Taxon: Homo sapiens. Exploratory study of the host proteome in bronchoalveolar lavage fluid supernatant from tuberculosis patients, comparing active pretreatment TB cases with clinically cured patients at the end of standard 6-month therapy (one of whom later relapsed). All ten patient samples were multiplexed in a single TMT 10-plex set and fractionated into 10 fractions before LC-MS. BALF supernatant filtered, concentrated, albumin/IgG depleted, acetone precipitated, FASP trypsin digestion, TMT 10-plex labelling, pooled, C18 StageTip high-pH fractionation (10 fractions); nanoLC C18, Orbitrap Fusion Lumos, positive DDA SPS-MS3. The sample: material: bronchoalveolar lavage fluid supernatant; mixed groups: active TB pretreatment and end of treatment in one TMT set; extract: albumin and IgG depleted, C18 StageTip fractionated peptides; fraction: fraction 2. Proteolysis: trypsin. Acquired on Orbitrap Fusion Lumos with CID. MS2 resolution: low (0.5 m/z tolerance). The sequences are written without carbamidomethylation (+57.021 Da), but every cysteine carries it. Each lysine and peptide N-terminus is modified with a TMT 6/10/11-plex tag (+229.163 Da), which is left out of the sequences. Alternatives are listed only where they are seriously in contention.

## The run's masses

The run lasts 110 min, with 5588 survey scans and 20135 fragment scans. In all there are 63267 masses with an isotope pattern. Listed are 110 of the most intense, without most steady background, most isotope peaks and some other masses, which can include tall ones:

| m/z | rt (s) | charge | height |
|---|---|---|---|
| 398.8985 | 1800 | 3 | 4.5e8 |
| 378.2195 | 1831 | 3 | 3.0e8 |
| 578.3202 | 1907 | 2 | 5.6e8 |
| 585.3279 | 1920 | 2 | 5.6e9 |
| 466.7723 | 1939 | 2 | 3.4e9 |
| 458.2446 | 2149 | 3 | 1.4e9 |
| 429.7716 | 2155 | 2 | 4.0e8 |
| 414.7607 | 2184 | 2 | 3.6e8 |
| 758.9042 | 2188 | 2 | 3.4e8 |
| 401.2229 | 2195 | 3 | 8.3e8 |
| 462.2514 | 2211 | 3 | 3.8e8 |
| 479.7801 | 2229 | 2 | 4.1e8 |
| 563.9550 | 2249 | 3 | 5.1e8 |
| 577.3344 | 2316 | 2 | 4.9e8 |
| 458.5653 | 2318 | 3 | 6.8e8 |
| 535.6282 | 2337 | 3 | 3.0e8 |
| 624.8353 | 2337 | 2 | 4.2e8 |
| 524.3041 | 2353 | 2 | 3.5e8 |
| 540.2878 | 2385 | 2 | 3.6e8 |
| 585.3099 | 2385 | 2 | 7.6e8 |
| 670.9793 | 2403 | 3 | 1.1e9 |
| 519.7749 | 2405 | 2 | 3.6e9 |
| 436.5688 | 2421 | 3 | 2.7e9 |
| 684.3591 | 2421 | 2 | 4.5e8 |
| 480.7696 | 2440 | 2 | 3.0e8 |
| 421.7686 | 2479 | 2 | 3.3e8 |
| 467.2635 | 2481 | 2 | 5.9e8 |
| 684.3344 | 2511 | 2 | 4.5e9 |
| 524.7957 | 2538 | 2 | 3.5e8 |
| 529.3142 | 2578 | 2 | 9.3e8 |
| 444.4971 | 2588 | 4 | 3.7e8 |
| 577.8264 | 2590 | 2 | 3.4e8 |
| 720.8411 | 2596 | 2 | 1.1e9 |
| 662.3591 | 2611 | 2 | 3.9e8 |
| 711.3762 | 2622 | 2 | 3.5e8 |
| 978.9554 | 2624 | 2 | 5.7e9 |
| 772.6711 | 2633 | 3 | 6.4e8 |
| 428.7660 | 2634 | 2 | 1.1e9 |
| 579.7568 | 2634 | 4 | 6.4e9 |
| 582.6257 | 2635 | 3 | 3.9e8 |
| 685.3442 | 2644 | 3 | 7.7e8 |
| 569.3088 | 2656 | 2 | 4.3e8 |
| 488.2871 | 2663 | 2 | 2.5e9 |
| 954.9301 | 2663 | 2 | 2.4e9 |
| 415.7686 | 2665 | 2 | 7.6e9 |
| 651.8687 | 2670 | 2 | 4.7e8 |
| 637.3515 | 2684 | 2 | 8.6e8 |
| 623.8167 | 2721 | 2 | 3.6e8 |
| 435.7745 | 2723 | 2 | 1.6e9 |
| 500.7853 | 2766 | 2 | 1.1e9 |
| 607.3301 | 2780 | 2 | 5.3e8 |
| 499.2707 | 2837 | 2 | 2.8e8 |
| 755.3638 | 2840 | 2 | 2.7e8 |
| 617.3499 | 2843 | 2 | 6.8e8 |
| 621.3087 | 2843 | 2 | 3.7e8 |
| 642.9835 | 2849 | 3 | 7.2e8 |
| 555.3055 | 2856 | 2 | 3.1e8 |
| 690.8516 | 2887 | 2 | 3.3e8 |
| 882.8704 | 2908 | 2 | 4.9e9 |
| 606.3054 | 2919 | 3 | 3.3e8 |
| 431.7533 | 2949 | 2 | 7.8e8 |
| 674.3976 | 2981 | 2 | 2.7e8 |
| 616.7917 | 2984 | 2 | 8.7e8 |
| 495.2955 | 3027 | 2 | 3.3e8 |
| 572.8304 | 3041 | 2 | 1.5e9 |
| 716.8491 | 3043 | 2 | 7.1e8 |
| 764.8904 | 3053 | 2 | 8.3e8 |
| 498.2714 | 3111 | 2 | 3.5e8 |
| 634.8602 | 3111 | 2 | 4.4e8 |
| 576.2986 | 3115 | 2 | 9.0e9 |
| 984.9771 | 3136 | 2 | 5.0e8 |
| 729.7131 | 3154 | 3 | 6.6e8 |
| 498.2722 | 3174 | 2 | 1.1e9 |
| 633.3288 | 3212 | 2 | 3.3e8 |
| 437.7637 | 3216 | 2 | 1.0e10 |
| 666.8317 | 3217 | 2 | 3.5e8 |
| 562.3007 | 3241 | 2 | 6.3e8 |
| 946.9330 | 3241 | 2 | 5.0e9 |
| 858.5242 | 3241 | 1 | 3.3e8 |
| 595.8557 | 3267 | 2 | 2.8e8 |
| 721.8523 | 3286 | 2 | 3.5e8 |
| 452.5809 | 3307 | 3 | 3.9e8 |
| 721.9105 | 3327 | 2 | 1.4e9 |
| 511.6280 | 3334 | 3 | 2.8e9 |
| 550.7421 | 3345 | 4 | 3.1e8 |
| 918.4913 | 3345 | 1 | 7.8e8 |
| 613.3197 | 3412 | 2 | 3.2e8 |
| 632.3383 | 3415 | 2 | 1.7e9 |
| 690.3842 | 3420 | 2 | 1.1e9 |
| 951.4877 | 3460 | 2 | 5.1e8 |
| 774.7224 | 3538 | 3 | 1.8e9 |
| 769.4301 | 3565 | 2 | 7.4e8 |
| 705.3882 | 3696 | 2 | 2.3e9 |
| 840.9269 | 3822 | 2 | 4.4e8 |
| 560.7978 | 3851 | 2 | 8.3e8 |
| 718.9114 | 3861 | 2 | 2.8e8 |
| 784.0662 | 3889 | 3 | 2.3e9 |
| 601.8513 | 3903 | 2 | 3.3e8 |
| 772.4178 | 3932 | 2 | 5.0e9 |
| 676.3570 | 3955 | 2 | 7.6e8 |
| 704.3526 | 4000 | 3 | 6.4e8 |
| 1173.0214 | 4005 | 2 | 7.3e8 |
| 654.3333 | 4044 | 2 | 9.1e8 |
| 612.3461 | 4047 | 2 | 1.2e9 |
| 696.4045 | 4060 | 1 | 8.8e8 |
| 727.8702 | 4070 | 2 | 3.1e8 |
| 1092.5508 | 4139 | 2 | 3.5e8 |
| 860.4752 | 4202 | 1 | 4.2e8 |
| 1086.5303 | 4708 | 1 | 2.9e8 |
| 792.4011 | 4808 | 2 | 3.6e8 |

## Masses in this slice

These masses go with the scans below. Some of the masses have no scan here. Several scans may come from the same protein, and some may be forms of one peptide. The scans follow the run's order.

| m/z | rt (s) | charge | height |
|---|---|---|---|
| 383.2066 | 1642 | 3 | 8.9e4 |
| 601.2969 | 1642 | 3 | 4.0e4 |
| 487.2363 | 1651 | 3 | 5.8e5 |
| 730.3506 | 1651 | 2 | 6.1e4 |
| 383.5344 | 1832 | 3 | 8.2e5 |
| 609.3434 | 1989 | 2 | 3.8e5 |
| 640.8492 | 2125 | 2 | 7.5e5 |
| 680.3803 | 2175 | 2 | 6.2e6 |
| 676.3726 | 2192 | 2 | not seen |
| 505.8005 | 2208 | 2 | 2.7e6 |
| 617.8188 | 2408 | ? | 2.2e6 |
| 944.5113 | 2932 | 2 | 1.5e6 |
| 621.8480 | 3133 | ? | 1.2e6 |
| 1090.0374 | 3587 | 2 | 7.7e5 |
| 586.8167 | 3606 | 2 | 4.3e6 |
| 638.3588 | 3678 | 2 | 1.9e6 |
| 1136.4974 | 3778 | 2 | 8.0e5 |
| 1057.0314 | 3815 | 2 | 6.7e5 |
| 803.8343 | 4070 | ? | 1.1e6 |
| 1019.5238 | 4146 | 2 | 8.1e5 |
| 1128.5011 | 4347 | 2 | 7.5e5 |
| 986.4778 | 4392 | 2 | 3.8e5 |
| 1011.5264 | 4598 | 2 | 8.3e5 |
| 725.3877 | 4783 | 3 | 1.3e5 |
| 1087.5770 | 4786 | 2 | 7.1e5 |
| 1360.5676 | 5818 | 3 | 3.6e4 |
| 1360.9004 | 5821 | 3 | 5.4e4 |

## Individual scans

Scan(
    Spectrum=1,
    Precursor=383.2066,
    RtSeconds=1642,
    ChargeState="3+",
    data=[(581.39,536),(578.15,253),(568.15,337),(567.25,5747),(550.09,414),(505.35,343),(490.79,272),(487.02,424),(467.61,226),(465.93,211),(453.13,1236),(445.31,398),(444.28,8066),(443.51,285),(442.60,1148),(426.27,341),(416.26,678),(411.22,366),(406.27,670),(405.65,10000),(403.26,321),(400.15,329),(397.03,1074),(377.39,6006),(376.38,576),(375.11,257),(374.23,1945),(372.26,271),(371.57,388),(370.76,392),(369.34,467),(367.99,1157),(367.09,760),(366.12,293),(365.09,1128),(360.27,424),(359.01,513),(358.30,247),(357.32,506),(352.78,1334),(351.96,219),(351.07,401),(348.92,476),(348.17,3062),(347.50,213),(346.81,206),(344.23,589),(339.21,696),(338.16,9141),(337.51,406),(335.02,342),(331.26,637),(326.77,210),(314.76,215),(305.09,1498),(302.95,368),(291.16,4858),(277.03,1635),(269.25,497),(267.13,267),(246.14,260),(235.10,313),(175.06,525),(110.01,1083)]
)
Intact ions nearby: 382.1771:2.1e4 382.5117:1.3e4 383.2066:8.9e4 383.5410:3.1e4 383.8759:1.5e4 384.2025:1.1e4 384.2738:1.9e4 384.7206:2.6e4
Rank 1: TIHNDYR
Assignment confidence: firm, 99%
Protein: Carbonic anhydrase 6 (CA6, P23280)
Identified fragments: imm(H) 110.01, y1 175.06, b3^2 291.16, b1 331.26, y2 338.16, b4^2 348.17, y5^2 352.78, p-H2O^3 377.39, b5^2 405.65, a2 416.26, b2-H2O 426.27, b2 444.28, b2 13C 445.31, y3 453.13, y4 567.25, y4 13C 568.15, b3 581.39

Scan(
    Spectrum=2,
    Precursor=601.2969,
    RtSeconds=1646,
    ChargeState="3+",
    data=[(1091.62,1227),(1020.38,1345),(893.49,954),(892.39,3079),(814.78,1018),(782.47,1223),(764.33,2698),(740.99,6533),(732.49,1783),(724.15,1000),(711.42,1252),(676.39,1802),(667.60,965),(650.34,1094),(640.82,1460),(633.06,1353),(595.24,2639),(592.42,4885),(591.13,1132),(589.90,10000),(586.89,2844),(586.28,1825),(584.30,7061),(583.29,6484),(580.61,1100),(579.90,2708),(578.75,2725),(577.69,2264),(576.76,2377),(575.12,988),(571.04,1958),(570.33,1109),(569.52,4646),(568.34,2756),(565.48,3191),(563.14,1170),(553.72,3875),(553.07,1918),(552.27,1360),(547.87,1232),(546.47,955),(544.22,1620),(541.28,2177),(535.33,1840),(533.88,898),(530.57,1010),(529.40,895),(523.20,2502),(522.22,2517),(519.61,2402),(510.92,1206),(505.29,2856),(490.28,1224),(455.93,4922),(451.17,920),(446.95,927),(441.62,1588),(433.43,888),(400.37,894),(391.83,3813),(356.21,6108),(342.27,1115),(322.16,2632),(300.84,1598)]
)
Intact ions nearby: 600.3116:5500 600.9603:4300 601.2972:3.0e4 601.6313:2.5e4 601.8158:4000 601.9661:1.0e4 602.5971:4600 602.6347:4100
Rank 1: SEHQAQQNQAEFR
Assignment confidence: firm, 99%
Protein: Leukocyte immunoglobulin-like receptor subfamily A member 2 (LILRA2, Q8N149)
Identified fragments: y2 322.16, b4^2 356.21, b5^2 391.83, y3 451.17, b6^2 455.93, y8^2 or b7-H2O^2 510.92, y4 522.22, y9^2 546.47, b8^2 576.76, b3 583.29, b9^2 640.82, y5 650.34, b10^2 676.39, b4 711.42, b11^2 740.99, y6 or b5-H2O 764.33, y7 892.39, y7 13C 893.49, y8 1020.38, y9 1091.62

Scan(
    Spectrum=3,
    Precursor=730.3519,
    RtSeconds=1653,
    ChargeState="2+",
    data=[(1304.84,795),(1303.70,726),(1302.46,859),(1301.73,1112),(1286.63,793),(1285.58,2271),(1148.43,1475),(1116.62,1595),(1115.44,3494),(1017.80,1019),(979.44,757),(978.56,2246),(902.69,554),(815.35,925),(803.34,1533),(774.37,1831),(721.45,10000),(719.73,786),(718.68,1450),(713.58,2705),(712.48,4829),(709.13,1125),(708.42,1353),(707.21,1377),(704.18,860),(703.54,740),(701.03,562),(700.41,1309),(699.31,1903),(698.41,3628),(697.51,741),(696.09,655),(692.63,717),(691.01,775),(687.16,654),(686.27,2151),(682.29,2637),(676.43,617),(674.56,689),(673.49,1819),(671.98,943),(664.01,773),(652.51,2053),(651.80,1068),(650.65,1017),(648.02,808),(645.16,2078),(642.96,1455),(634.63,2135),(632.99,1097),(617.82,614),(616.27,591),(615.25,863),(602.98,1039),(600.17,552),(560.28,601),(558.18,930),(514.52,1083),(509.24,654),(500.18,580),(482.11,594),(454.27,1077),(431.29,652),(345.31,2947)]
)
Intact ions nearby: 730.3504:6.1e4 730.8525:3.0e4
Rank 1: DHYEATAMHR
Assignment confidence: firm, 99%
Protein: 26S proteasome non-ATPase regulatory subunit 10 (PSMD10, O75832)
Identified fragments: b1 345.31, a2 454.27, b2 482.11, y9^2 558.18, y5 615.25, b3 645.16, y6 686.27, y6 13C 687.16, p-H2O^2 721.45, b4 774.37, y7 815.35, y8 978.56, y8 13C 979.44, y9 1115.44, y9 13C 1116.62, b8 1148.43, b9 1285.58, b9 13C 1286.63

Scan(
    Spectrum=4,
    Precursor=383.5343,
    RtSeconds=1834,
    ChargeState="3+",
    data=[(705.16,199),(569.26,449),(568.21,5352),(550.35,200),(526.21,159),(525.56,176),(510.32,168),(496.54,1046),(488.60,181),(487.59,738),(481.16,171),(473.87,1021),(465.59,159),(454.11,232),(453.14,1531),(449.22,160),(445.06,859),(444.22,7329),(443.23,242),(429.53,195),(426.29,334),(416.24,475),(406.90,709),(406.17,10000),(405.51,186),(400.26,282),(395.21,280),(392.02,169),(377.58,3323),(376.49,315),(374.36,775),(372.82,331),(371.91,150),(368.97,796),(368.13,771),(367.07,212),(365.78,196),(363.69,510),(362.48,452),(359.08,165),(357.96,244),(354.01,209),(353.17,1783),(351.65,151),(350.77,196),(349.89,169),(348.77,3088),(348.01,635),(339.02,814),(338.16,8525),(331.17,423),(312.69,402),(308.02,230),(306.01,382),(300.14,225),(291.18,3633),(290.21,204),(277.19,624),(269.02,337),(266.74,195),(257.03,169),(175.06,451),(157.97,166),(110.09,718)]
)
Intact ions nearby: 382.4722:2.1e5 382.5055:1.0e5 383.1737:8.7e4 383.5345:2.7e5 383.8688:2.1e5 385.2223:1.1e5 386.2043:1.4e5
Relative to scan 1, the neutral mass is about 0.98 Da heavier. Recurring here: that scan's b1, b2, b3^2, y1, y2, y3 and y5^2.
Rank 1: TIHN[+0.9840]DYR
Assignment confidence: firm, 99%
Protein: Carbonic anhydrase 6 (CA6, P23280)
Identified fragments: imm(H) 110.09, y1 175.06, b3^2 291.18, b1 331.17, y2 338.16, b4^2 348.77, y5^2 353.17, p-H2O^3 377.58, b5^2 406.17, a2 416.24, b2-H2O 426.29, b2 444.22, b2 13C 445.06, y3 453.14, y3 13C 454.11, y4 568.21, y4 13C 569.26

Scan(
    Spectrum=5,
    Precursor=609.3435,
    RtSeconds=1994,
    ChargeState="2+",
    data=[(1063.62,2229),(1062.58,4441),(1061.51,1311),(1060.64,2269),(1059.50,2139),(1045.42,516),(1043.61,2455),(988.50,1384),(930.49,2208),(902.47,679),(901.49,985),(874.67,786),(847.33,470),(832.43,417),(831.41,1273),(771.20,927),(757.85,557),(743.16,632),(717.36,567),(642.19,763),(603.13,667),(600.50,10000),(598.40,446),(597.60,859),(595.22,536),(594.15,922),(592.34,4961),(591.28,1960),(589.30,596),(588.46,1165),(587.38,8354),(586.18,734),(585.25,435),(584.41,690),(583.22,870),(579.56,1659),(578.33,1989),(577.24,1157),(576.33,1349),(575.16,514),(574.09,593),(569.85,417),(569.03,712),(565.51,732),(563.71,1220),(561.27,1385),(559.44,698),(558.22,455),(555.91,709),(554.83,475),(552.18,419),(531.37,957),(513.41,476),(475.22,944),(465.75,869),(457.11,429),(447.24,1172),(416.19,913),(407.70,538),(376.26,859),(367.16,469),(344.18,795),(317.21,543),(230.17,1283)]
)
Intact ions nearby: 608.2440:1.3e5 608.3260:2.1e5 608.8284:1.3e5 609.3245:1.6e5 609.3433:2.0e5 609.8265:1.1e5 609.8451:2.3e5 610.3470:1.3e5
Rank 1: SGTQNNVLR
Assignment confidence: firm, 99%
Protein: Complement component C7 (C7, P10643)
Identified fragments: b1 317.21, a3 447.24, b3 475.22, p-H2O^2 600.50, b5 717.36, b6 831.41, b6 13C 832.43, y8 901.49, b7 930.49, b8 1043.61

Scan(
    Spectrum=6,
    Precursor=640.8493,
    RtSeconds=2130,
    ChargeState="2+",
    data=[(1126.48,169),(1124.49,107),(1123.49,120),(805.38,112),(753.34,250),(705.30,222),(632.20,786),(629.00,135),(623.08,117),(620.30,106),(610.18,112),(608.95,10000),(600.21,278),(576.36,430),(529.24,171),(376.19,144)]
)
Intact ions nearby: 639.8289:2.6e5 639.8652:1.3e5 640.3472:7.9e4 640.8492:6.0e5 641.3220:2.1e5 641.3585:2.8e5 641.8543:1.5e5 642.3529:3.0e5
Rank 1: M[+15.9949]VNDAEK
Assignment confidence: tentative, 55%
Alternative assignments: NMTEAEK (speculative, 10%)
Different peptides fit this precursor.
Identified fragments under the best match: y1 376.19, y3 576.36, b4 705.30

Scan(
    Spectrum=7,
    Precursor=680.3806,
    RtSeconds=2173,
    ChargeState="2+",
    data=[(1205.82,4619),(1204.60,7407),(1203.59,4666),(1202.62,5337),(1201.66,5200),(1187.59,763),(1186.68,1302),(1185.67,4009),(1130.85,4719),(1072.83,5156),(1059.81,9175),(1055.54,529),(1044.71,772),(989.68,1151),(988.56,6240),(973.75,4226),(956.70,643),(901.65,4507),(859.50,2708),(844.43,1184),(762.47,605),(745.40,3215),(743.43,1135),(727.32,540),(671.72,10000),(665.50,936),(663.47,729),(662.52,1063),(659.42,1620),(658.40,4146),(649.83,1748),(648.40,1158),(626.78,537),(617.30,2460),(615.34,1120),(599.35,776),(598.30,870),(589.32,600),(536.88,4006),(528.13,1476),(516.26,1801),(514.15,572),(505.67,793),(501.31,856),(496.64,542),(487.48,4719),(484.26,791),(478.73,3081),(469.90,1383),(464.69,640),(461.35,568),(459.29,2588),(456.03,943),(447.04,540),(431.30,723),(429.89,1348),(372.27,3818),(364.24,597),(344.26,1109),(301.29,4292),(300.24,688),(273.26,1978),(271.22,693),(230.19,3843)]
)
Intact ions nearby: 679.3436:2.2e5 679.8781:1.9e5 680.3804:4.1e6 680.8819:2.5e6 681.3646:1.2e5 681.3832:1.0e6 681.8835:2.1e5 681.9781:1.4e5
Compared with scan 5, this peptide measures about 142.07 Da heavier. Shared peaks include scan 5's y8. Shifted by that mass: scan 5's b1 to 459.29 (b3 here), b3 to 617.30 (b5 here), b5 to 859.50 (b7 here), b8 to 1185.67 (b10 here).
Rank 1: AASGTQNNVLR
Assignment confidence: firm, 99%
Protein: Complement component C7 (C7, P10643)
Identified fragments: y2-NH3 271.22, a1 273.26, b1 301.29, a2 344.26, b2 372.27, a3 431.30, b3 459.29, y4-NH3 484.26, y4 501.31, b4 516.26, a5 589.32, y5-NH3 598.30, y5 615.34, b5 617.30, p-H2O^2 671.72, b6-H2O 727.32, y6 743.43, b6 745.40, y7 844.43, b7 859.50, y8 901.65, y9 988.56, y9 13C 989.68, b9-NH3 1055.54, b10 1185.67, b10 13C 1186.68

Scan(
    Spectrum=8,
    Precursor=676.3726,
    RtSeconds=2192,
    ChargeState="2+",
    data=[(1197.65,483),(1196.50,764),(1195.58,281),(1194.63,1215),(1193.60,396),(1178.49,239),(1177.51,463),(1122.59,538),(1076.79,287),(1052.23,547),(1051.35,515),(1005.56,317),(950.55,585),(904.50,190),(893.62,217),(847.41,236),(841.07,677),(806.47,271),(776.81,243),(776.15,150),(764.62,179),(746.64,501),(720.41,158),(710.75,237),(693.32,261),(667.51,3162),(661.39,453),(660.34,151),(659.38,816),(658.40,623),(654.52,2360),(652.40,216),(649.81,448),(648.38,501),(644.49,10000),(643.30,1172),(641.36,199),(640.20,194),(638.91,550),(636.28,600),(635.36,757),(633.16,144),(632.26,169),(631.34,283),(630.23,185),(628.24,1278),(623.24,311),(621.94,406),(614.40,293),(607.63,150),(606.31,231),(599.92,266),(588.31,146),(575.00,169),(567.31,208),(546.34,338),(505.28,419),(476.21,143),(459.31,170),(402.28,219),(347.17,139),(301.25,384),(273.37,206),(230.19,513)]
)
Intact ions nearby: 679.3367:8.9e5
Rank 1: ATGSLSTGTATR
Assignment confidence: firm, 99%
Protein: Sushi domain-containing protein 2 (SUSD2, Q9UGT4)
Identified fragments: b1 301.25, y3 347.17, b2 402.28, y5 505.28, b4 546.34, y6 606.31, a5 631.34, b5 659.38, b5 13C 660.34, p-H2O^2 667.51, y7 693.32, y8 806.47, b7 847.41, y9 893.62, b8 904.50, y10 950.55, b9 1005.56, b11 1177.51, b11 13C 1178.49

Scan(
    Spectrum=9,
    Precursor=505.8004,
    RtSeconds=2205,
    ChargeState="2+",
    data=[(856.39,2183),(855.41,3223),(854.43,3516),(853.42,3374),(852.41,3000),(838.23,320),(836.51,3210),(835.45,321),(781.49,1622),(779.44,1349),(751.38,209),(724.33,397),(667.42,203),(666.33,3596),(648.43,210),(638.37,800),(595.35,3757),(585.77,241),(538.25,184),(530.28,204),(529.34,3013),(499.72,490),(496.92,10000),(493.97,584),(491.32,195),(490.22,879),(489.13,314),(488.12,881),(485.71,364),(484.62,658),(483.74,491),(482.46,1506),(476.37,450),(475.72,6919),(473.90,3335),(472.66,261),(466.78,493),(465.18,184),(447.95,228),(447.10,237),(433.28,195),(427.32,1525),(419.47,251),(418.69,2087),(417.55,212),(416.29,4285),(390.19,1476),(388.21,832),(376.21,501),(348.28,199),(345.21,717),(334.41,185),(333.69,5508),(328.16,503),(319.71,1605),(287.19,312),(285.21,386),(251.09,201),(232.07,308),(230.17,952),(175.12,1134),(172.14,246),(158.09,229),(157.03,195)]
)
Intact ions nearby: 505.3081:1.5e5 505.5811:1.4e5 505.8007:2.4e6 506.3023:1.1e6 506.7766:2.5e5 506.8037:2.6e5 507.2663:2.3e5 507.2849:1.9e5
Rank 1: GEIHLGR
Assignment confidence: firm, 99%
Protein: Complement component C9 (C9, P02748)
Identified fragments: y1-NH3 158.09, y1 175.12, y2 232.07, b1 287.19, y3-NH3 328.16, b4^2 333.69, y3 345.21, a2 388.21, b5^2 390.19, b2 416.29, b6^2 418.69, y4 482.46, p-H2O^2 496.92, b3 529.34, b3 13C 530.28, y5 595.35, a4 638.37, b4-H2O 648.43, b4 666.33, b4 13C 667.42, y6 724.33, b5 779.44, b6 836.51

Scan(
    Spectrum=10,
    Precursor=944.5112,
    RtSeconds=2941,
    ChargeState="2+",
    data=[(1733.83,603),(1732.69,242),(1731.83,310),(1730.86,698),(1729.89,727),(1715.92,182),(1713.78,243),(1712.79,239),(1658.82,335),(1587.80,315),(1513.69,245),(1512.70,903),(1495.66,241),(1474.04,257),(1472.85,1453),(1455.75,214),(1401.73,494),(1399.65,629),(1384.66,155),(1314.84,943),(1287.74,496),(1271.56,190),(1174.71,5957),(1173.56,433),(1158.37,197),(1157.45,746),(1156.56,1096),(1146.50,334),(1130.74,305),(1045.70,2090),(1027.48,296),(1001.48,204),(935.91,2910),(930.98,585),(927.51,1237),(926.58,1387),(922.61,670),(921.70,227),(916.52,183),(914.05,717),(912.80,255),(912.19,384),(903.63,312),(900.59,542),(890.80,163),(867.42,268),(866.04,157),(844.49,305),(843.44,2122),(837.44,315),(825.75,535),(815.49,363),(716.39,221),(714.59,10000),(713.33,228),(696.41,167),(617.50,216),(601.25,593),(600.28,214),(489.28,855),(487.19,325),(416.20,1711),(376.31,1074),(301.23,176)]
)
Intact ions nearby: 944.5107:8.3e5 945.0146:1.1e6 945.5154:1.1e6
Rank 1: ADANNQTTEPQLK
Assignment confidence: firm, 99%
Protein: Neutrophil cytosol factor 2 (NCF2, P19878)
Identified fragments: b1 301.23, y1 376.31, b2 416.20, b3 487.19, y2 489.28, y3-NH3 600.28, b4 601.25, y3 617.50, y4-H2O 696.41, y4 714.59, a6 815.49, y5 or b6 843.44, y6-H2O or b7-H2O 926.58, y7 1045.70, a9 1146.50, b9-H2O 1156.56, y8 1173.56, b9 1174.71, b10 1271.56, y9 1287.74, b11 1399.65, y10 1401.73, y11-NH3 1455.75, y11 1472.85, y11 13C 1474.04, b12-NH3 1495.66, b12 1512.70, b12 13C 1513.69, y12 1587.80

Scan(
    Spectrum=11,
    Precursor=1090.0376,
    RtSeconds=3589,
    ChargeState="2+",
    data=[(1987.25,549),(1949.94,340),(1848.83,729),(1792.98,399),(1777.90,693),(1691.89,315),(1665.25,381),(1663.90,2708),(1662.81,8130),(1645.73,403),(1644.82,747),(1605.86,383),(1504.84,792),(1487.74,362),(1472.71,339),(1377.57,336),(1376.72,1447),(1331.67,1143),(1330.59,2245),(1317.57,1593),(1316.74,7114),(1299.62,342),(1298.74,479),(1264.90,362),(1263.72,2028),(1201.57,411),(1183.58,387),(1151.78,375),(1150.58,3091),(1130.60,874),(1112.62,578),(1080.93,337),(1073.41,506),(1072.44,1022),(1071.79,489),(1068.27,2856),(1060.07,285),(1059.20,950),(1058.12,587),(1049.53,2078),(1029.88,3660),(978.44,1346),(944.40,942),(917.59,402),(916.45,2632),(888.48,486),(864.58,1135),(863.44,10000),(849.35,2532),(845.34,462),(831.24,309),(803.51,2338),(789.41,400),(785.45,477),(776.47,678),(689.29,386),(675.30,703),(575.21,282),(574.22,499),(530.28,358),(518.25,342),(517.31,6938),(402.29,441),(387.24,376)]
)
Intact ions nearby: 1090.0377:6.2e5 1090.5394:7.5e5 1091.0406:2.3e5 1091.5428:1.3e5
Rank 1: TADGTQLLTADSSGGSTPDR
Assignment confidence: firm, 99%
Protein: Sushi domain-containing protein 2 (SUSD2, Q9UGT4)
Identified fragments: y3 387.24, b2 402.29, b3 517.31, b3 13C 518.25, b4 574.22, b5 675.30, y7 689.29, y8 776.47, b6-H2O 785.45, b6 803.51, y9-H2O 845.34, y9 863.44, y9 13C 864.58, a7 888.48, b7 916.45, b7 13C 917.59, y10 978.44, y11 1049.53, b9-H2O 1112.62, b9 1130.60, y12 1150.58, y12 13C 1151.78, b10-H2O 1183.58, b10 1201.57, y13 1263.72, y13 13C 1264.90, b11-H2O 1298.74, b11 1316.74, b11 13C 1317.57, y14 1376.72, y14 13C 1377.57, b13-H2O 1472.71, y15-NH3 1487.74, y15 1504.84, y16 1605.86, y17-H2O 1644.82, y17 1662.81, y17 13C 1663.90, b16 1691.89, y18 1777.90, b17 1792.98, y19 1848.83

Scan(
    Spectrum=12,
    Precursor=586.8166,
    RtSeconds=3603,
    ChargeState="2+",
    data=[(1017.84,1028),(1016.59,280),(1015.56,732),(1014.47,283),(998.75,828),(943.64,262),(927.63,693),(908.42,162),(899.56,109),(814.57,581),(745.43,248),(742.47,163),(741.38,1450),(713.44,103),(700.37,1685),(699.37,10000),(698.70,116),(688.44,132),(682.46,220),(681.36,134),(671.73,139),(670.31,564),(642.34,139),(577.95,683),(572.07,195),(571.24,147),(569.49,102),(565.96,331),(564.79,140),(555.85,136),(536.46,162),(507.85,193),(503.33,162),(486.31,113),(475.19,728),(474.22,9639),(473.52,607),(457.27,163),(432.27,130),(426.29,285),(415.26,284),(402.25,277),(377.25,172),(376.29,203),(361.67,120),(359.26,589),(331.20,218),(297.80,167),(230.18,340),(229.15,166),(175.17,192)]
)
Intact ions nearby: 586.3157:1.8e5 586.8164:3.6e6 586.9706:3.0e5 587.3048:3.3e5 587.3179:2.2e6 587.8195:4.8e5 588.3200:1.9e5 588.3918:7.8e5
Rank 1: EDPVAWAR
Assignment confidence: firm, 99%
Protein: Sushi domain-containing protein 2 (SUSD2, Q9UGT4)
Identified fragments: y1 175.17, a1 331.20, b1 359.26, y3-NH3 415.26, y3 432.27, b2 474.22, b2 13C 475.19, p-H2O^2 577.95, b4 670.31, y6-NH3 682.46, y6 699.37, y6 13C 700.37, b5 741.38, b5 13C 742.47, y7 814.57, b6 927.63

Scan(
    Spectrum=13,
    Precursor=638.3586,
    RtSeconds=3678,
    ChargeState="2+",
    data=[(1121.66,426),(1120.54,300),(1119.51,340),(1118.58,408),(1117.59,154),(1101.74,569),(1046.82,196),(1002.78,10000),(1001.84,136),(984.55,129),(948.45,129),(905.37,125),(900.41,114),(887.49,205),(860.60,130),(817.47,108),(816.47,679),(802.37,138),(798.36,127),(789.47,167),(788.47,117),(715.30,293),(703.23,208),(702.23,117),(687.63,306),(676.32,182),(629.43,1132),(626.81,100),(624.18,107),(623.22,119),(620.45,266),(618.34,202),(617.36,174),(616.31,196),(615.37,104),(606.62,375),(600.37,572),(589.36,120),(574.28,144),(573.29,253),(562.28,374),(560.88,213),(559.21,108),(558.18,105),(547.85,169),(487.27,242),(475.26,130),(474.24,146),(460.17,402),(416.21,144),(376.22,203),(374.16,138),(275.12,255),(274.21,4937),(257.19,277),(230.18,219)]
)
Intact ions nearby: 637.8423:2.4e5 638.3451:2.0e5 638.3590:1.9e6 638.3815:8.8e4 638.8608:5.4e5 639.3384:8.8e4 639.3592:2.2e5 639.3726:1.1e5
Rank 1: GSLLSEADVR
Assignment confidence: firm, 99%
Protein: Mesothelin (MSLN, Q13421)
Identified fragments: y2-NH3 257.19, y2 274.21, y4 460.17, b3 487.27, b4 600.37, p-H2O^2 629.43, b6 816.47, b6 13C 817.47, b7 887.49, b8 1002.78, b9 1101.74

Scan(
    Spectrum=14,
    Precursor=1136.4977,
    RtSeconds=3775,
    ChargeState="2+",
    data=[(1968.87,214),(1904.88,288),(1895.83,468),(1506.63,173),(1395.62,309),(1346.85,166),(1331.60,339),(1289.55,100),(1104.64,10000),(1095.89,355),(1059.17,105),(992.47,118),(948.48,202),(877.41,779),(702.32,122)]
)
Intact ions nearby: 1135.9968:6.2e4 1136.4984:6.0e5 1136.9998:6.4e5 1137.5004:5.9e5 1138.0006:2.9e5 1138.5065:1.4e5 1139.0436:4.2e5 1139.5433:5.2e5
Rank 1: M[+15.9949]PYECGPSLDVCAQDER
Assignment confidence: good, 90%
Protein: Complement component C7 (C7, P10643)
Identified fragments: y7 877.41, y16^2 948.48, y8 992.47, b10 1395.62, y13 1506.63, y16 1895.83, b15 1968.87

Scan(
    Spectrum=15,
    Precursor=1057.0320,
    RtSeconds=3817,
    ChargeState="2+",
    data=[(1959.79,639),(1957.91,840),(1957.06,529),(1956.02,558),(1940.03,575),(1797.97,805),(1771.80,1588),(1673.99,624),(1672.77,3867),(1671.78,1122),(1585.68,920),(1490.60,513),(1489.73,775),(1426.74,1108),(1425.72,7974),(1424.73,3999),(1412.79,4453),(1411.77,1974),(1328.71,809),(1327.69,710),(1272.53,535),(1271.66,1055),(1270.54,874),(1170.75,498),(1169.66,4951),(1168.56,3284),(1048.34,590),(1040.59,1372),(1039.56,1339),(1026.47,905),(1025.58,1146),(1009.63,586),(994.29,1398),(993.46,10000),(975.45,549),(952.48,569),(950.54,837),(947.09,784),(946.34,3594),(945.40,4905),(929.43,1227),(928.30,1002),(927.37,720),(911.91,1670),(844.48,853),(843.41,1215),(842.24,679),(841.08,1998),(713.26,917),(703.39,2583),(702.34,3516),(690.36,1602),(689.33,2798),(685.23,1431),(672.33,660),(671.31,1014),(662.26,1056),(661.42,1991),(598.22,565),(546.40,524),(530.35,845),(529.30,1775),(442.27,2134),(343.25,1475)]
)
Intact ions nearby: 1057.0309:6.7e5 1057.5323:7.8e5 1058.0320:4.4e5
Rank 1: LVSCPGPLDQDQQEAAR
Assignment confidence: firm, 99%
Protein: Mesothelin (MSLN, Q13421)
Identified fragments: b1 343.25, b2 442.27, b3 529.30, b3 13C 530.35, a4 661.42, b4-H2O 671.31, y6-NH3 685.23, b4 689.33, b4 13C 690.36, y6 702.34, y13^2 713.26, b6 843.41, b6 13C 844.48, y8-H2O 927.37, y8-NH3 928.30, y8 945.40, y8 13C 946.34, a8 1025.58, b9 1168.56, y11 1270.54, y12 1327.69, b11 1411.77, y13 1424.73, y15 1671.78

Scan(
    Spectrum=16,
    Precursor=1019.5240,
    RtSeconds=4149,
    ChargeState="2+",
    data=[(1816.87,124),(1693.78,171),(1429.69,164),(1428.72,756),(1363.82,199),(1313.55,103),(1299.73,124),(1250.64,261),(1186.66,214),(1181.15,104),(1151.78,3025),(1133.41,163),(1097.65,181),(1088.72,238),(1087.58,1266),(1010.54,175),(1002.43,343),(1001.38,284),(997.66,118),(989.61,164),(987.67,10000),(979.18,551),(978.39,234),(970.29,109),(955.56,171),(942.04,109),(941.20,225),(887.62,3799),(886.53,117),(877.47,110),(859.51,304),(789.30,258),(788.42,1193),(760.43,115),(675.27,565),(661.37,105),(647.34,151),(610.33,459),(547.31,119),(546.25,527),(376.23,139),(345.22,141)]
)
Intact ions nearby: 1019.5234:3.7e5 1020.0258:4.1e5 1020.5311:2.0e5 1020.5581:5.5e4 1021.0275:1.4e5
Rank 1: DSNELVPLSEDSM[+15.9949]K
Assignment confidence: firm, 99%
Protein: Neutrophil cytosol factor 2 (NCF2, P19878)
Identified fragments: b1 345.22, y1 376.23, b3 546.25, b3 13C 547.31, y3 610.33, b4 675.27, b5 788.42, b5 13C 789.30, a6 859.51, b6 887.62, b8 1097.65, y8 1151.78, y9 1250.64, b11 1428.72, b11 13C 1429.69

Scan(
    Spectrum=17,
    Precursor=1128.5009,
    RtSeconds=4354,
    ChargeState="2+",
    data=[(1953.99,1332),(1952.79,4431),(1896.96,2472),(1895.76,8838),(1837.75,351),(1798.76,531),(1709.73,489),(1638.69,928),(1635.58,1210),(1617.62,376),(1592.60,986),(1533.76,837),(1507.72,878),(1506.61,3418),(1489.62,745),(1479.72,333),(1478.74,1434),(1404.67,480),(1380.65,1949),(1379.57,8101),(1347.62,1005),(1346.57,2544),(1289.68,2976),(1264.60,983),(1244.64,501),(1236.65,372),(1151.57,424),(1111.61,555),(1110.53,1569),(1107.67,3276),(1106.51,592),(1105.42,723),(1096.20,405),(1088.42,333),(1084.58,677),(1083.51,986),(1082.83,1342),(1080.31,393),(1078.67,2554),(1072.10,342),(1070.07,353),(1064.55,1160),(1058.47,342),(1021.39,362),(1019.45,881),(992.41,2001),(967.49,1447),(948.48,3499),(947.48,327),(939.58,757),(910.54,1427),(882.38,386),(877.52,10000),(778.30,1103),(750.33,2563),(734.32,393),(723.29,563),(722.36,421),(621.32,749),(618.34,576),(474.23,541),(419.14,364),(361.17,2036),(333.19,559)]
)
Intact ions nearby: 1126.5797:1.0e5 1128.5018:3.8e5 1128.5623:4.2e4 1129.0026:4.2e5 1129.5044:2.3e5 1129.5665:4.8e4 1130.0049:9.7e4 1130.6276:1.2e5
Compared with scan 14, this peptide measures about 15.99 Da lighter. Recurring here: that scan's y7, y8, y13, y16 and y16^2. Moved by the same mass: that scan's b10 to 1379.57, b15 to 1952.79.
Rank 1: MPYECGPSLDVCAQDER
Assignment confidence: firm, 99%
Protein: Complement component C7 (C7, P10643)
Identified fragments: a1 333.19, b1 361.17, y3 419.14, y5 618.34, b3 621.32, a4 722.36, b4 750.33, y6 778.30, y7 877.52, a5 882.38, b5 910.54, y16^2 948.48, b6 967.49, y8 992.41, b7 1064.55, y9-NH3 1088.42, y9 1105.42, y9 13C 1106.51, b8 1151.57, a9 1236.65, b9 1264.60, y11 1289.68, y12 1346.57, y12 13C 1347.62, b10 1379.57, b10 13C 1380.65, b11 1478.74, b11 13C 1479.72, y13-NH3 1489.62, y13 1506.61, y13 13C 1507.72, y14-H2O 1617.62, y14 1635.58, b12 1638.69, b13 1709.73, y15 1798.76, b14 1837.75, y16 1895.76, y16 13C 1896.96, b15 1952.79, b15 13C 1953.99

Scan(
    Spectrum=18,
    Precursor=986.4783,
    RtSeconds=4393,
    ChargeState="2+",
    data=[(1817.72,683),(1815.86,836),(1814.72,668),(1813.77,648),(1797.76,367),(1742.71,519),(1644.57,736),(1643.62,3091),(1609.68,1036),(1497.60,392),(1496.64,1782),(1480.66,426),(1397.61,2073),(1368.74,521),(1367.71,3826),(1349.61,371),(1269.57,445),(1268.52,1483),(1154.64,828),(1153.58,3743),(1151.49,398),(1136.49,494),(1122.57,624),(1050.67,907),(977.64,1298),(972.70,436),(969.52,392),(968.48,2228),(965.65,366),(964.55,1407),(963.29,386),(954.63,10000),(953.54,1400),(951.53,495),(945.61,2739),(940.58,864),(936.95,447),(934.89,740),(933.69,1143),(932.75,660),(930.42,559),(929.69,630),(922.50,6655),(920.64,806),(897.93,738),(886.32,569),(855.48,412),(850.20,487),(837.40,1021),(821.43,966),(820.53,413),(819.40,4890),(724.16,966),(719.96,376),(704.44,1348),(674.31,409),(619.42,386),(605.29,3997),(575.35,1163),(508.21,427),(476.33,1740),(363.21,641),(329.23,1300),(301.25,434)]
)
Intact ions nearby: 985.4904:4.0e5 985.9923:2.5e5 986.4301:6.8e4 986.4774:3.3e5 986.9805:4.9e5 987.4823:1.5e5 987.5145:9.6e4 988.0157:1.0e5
Rank 1: VFVEDCATTDLESTR
Assignment confidence: firm, 99%
Protein: Neutrophil cytosol factor 2 (NCF2, P19878)
Identified fragments: a1 301.25, b1 329.23, y3 363.21, b2 476.33, b3 575.35, y5 605.29, b4 704.44, b5 819.40, b5 13C 820.53, y7 821.43, y8 922.50, a6 951.53, p-H2O^2 977.64, b7 1050.67, y10-NH3 1136.49, b8 1151.49, y10 1153.58, y10 13C 1154.64, y11 1268.52, y11 13C 1269.57, b10-H2O 1349.61, b10 1367.71, b10 13C 1368.74, y12 1397.61, b11 1480.66, y13 1496.64, y13 13C 1497.60, b12 1609.68, y14 1643.62, y14 13C 1644.57, b14 1797.76

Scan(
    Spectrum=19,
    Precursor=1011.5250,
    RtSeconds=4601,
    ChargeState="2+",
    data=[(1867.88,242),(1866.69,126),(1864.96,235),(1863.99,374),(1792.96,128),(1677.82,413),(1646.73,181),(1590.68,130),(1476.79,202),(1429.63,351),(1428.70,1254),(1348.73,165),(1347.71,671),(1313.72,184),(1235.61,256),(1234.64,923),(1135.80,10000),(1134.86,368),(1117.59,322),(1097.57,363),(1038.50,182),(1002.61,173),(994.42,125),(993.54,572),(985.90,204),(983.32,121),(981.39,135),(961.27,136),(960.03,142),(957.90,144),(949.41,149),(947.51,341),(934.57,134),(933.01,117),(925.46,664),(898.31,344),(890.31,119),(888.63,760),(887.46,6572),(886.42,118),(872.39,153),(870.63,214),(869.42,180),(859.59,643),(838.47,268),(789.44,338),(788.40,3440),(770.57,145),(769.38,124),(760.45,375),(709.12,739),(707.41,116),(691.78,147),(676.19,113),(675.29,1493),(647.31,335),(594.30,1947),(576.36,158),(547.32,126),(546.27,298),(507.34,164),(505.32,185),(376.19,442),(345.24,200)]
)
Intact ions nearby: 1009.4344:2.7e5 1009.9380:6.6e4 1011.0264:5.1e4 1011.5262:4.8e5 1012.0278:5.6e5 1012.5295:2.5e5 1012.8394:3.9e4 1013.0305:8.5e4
Against scan 16, this peptide measures about 16.00 Da lighter. The peaks in common include scan 16's b3, b4, b5, b6, b8, b11 and y1. Shifted by that mass: scan 16's y3 to 594.30, y8 to 1135.80, y9 to 1234.64.
Rank 1: DSNELVPLSEDSMK
Assignment confidence: firm, 99%
Protein: Neutrophil cytosol factor 2 (NCF2, P19878)
Identified fragments: y1 376.19, y2 507.34, b3 546.27, b3 13C 547.32, y3 594.30, a4 647.31, b4 675.29, b4 13C 676.19, a5 760.45, b5 788.40, b5 13C 789.44, y5 838.47, a6 859.59, b6-H2O 869.42, b6 887.46, b6 13C 888.63, y6 925.46, b8 1097.57, y8-H2O 1117.59, y8 1135.80, y9 1234.64, y9 13C 1235.61, y10 1347.71, y10 13C 1348.73, b11 1428.70, b11 13C 1429.63, y11 1476.79, b13 1646.73, y13 1677.82

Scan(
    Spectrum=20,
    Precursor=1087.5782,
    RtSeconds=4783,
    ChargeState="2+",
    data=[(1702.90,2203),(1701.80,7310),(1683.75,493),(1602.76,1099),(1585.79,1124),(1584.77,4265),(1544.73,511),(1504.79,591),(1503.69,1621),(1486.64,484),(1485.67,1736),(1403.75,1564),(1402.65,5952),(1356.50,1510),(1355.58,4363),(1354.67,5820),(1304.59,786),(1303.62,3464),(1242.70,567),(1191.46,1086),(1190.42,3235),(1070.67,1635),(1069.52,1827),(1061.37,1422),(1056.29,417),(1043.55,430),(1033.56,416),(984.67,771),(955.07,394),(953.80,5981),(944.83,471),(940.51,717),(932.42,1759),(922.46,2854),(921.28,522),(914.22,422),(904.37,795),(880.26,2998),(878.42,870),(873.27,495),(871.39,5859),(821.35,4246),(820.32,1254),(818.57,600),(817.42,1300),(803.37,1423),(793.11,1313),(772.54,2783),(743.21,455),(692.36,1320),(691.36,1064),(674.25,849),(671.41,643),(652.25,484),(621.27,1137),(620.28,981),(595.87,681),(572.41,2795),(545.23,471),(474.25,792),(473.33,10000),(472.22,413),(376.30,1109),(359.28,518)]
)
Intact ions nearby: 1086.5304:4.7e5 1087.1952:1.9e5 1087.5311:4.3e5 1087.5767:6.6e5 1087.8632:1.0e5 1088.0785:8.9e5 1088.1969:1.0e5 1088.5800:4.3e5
Rank 1: GEEEEEEELVTVVPK
Assignment confidence: firm, 99%
Protein: Radial spoke head 1 homolog (RSPH1, Q8WYR4)
Identified fragments: y1-NH3 359.28, y1 376.30, y2 473.33, y2 13C 474.25, b3 545.23, y3 572.41, y4 671.41, b4 674.25, y5 772.54, b5 803.37, y6 871.39, y13^2 880.26, a6 904.37, b6 932.42, y7 984.67, b7-H2O 1043.55, b7 1061.37, b8 1190.42, b8 13C 1191.46, y9 1242.70, b9 1303.62, b9 13C 1304.59, b10 1402.65, b10 13C 1403.75, b11-H2O 1485.67, b11-H2O 13C 1486.64, b11 1503.69, b11 13C 1504.79, b12-H2O 1584.77, b12-H2O 13C 1585.79, b12 1602.76, b13-H2O 1683.75, b13 1701.80, b13 13C 1702.90

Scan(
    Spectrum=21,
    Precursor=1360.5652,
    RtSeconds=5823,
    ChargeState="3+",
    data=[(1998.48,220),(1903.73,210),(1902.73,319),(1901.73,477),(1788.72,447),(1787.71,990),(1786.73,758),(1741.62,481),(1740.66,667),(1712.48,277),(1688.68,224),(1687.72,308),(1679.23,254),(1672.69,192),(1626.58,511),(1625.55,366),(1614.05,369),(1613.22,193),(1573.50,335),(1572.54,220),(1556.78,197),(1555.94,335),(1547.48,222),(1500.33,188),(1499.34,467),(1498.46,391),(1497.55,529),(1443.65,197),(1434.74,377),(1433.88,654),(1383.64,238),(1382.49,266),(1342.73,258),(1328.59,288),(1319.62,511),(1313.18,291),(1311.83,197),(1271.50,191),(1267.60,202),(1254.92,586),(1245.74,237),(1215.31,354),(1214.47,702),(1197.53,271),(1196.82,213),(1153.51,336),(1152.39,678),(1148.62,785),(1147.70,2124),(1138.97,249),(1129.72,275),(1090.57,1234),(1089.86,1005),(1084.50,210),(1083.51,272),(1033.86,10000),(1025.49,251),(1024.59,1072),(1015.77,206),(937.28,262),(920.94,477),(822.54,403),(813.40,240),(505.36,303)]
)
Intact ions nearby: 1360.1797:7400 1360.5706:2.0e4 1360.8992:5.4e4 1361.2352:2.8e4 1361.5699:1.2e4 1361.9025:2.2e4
Rank 1: FSEMMNNMGGDEDVDLPEVDGADDDSQDSDDEK
Assignment confidence: firm, 99%
Protein: Prostaglandin E synthase 3 (PTGES3, Q15185)
Identified fragments: y2 505.36, y13^2 813.40, y6 937.28, y17-H2O^2 1024.59, y17^2 1033.86, b7 1083.51, b7 13C 1084.50, y18^2 1089.86, y19^2 1147.70, y8 1152.39, y8 13C 1153.51, b8 1214.47, b8 13C 1215.31, y9 1267.60, b9 1271.50, b10 1328.59, y10 1382.49, y10 13C 1383.64, b11 1443.65, y11 1497.55, y11 13C 1498.46, b12 1572.54, y13 1625.55, b13 1687.72, b13 13C 1688.68, y14 1740.66, y14 13C 1741.62, b14 1786.73, b31^2 1787.71, b15 1901.73, b15 13C 1902.73

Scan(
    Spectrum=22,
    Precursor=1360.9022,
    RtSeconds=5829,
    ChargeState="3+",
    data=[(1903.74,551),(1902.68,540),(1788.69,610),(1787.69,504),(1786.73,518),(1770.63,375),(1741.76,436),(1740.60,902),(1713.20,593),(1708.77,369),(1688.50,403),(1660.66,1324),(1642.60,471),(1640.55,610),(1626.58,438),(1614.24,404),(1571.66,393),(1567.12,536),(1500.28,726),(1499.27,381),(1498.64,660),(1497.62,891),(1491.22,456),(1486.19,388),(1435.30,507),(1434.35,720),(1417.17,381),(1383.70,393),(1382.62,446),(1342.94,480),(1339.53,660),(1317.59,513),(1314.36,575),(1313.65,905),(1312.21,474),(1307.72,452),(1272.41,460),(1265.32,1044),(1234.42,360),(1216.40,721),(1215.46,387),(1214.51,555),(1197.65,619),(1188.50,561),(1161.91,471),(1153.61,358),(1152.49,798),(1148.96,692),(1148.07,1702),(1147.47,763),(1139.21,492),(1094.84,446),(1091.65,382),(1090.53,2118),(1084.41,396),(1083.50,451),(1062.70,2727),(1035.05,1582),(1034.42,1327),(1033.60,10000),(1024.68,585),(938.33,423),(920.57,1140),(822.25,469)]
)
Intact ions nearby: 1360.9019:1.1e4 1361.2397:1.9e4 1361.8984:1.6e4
Rank 1: FSEMMNNMGGDEDVDLPEVDGADDDSQDSDDEK with an M+1 precursor
Assignment confidence: fair, 65%
Alternative assignments: FSEMMNN[+0.9840]MGGDEDVDLPEVDGADDDSQDSDDEK (speculative, 10%); FSEMMN[+0.9840]NMGGDEDVDLPEVDGADDDSQDSDDEK (speculative, 10%)
A deamidated peptide is hard to tell from a heavier isotope of the unmodified one.
Protein: Prostaglandin E synthase 3 (PTGES3, Q15185)
Identified fragments under the best match: y5 822.25, y15^2 920.57, y17^2 1033.60, b7 1083.50, y19^2 1147.47, y8 1152.49, y8 13C 1153.61, b8 1214.51, b8 13C 1215.46, y10 1382.62, y10 13C 1383.70, y11 1497.62, y11 13C 1498.64, y14 1740.60, y14 13C 1741.76, b14 1786.73, b14 13C 1787.69

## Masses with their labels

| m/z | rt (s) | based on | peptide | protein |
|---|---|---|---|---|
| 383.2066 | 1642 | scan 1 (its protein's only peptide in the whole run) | TIHNDYR | CA6 (rests on one peptide) |
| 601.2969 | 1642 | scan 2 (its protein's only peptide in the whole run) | SEHQAQQNQAEFR | LILRA2 (rests on one peptide) |
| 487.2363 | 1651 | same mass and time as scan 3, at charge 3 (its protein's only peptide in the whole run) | DHYEATAMHR | PSMD10 (rests on one peptide) |
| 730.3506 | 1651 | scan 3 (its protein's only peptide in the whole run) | DHYEATAMHR | PSMD10 (rests on one peptide) |
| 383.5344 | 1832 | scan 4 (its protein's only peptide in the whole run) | TIHN[+0.9840]DYR | CA6 (rests on one peptide) |
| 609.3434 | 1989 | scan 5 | SGTQNNVLR | C7 |
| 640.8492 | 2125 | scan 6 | M[+15.9949]VNDAEK (uncertain) | - |
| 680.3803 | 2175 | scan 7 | AASGTQNNVLR | C7 |
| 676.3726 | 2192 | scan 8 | ATGSLSTGTATR | SUSD2 |
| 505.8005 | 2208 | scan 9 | GEIHLGR | C9 |
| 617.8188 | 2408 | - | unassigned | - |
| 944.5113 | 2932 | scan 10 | ADANNQTTEPQLK | NCF2 |
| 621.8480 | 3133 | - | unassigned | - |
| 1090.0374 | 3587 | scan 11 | TADGTQLLTADSSGGSTPDR | SUSD2 |
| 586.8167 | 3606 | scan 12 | EDPVAWAR | SUSD2 |
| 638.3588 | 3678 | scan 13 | GSLLSEADVR | MSLN |
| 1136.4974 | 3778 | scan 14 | M[+15.9949]PYECGPSLDVCAQDER | C7 |
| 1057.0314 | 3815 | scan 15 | LVSCPGPLDQDQQEAAR | MSLN |
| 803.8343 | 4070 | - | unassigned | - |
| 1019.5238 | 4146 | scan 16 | DSNELVPLSEDSM[+15.9949]K | NCF2 |
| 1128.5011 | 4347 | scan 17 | MPYECGPSLDVCAQDER | C7 |
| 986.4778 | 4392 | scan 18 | VFVEDCATTDLESTR | NCF2 |
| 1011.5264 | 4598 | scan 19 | DSNELVPLSEDSMK | NCF2 |
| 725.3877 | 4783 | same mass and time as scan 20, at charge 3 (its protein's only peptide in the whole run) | GEEEEEEELVTVVPK | RSPH1 (rests on one peptide) |
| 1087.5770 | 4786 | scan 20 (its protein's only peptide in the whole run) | GEEEEEEELVTVVPK | RSPH1 (rests on one peptide) |
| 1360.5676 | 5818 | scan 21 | FSEMMNNMGGDEDVDLPEVDGADDDSQDSDDEK | PTGES3 |
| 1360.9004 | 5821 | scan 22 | FSEMMNNMGGDEDVDLPEVDGADDDSQDSDDEK with an M+1 precursor (uncertain) | PTGES3 |

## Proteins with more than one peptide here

- Scans 5, 7, 14 and 17: 3 peptides of Complement component C7 (C7, P10643). These scans cover residues 362-372 and 717-733 of its 843 residues.
- Scans 8, 11 and 12: 3 peptides of Sushi domain-containing protein 2 (SUSD2, Q9UGT4). These scans cover residues 283-290, 369-388 and 695-706 of its 822 residues.
- Scans 10, 16, 18 and 19: 3 peptides of Neutrophil cytosol factor 2 (NCF2, P19878). These scans cover residues 398-411, 445-457 and 509-523 of its 526 residues.
- Scans 13 and 15: 2 peptides of Mesothelin (MSLN, Q13421). These scans cover residues 174-183 and 208-224 of its 630 residues.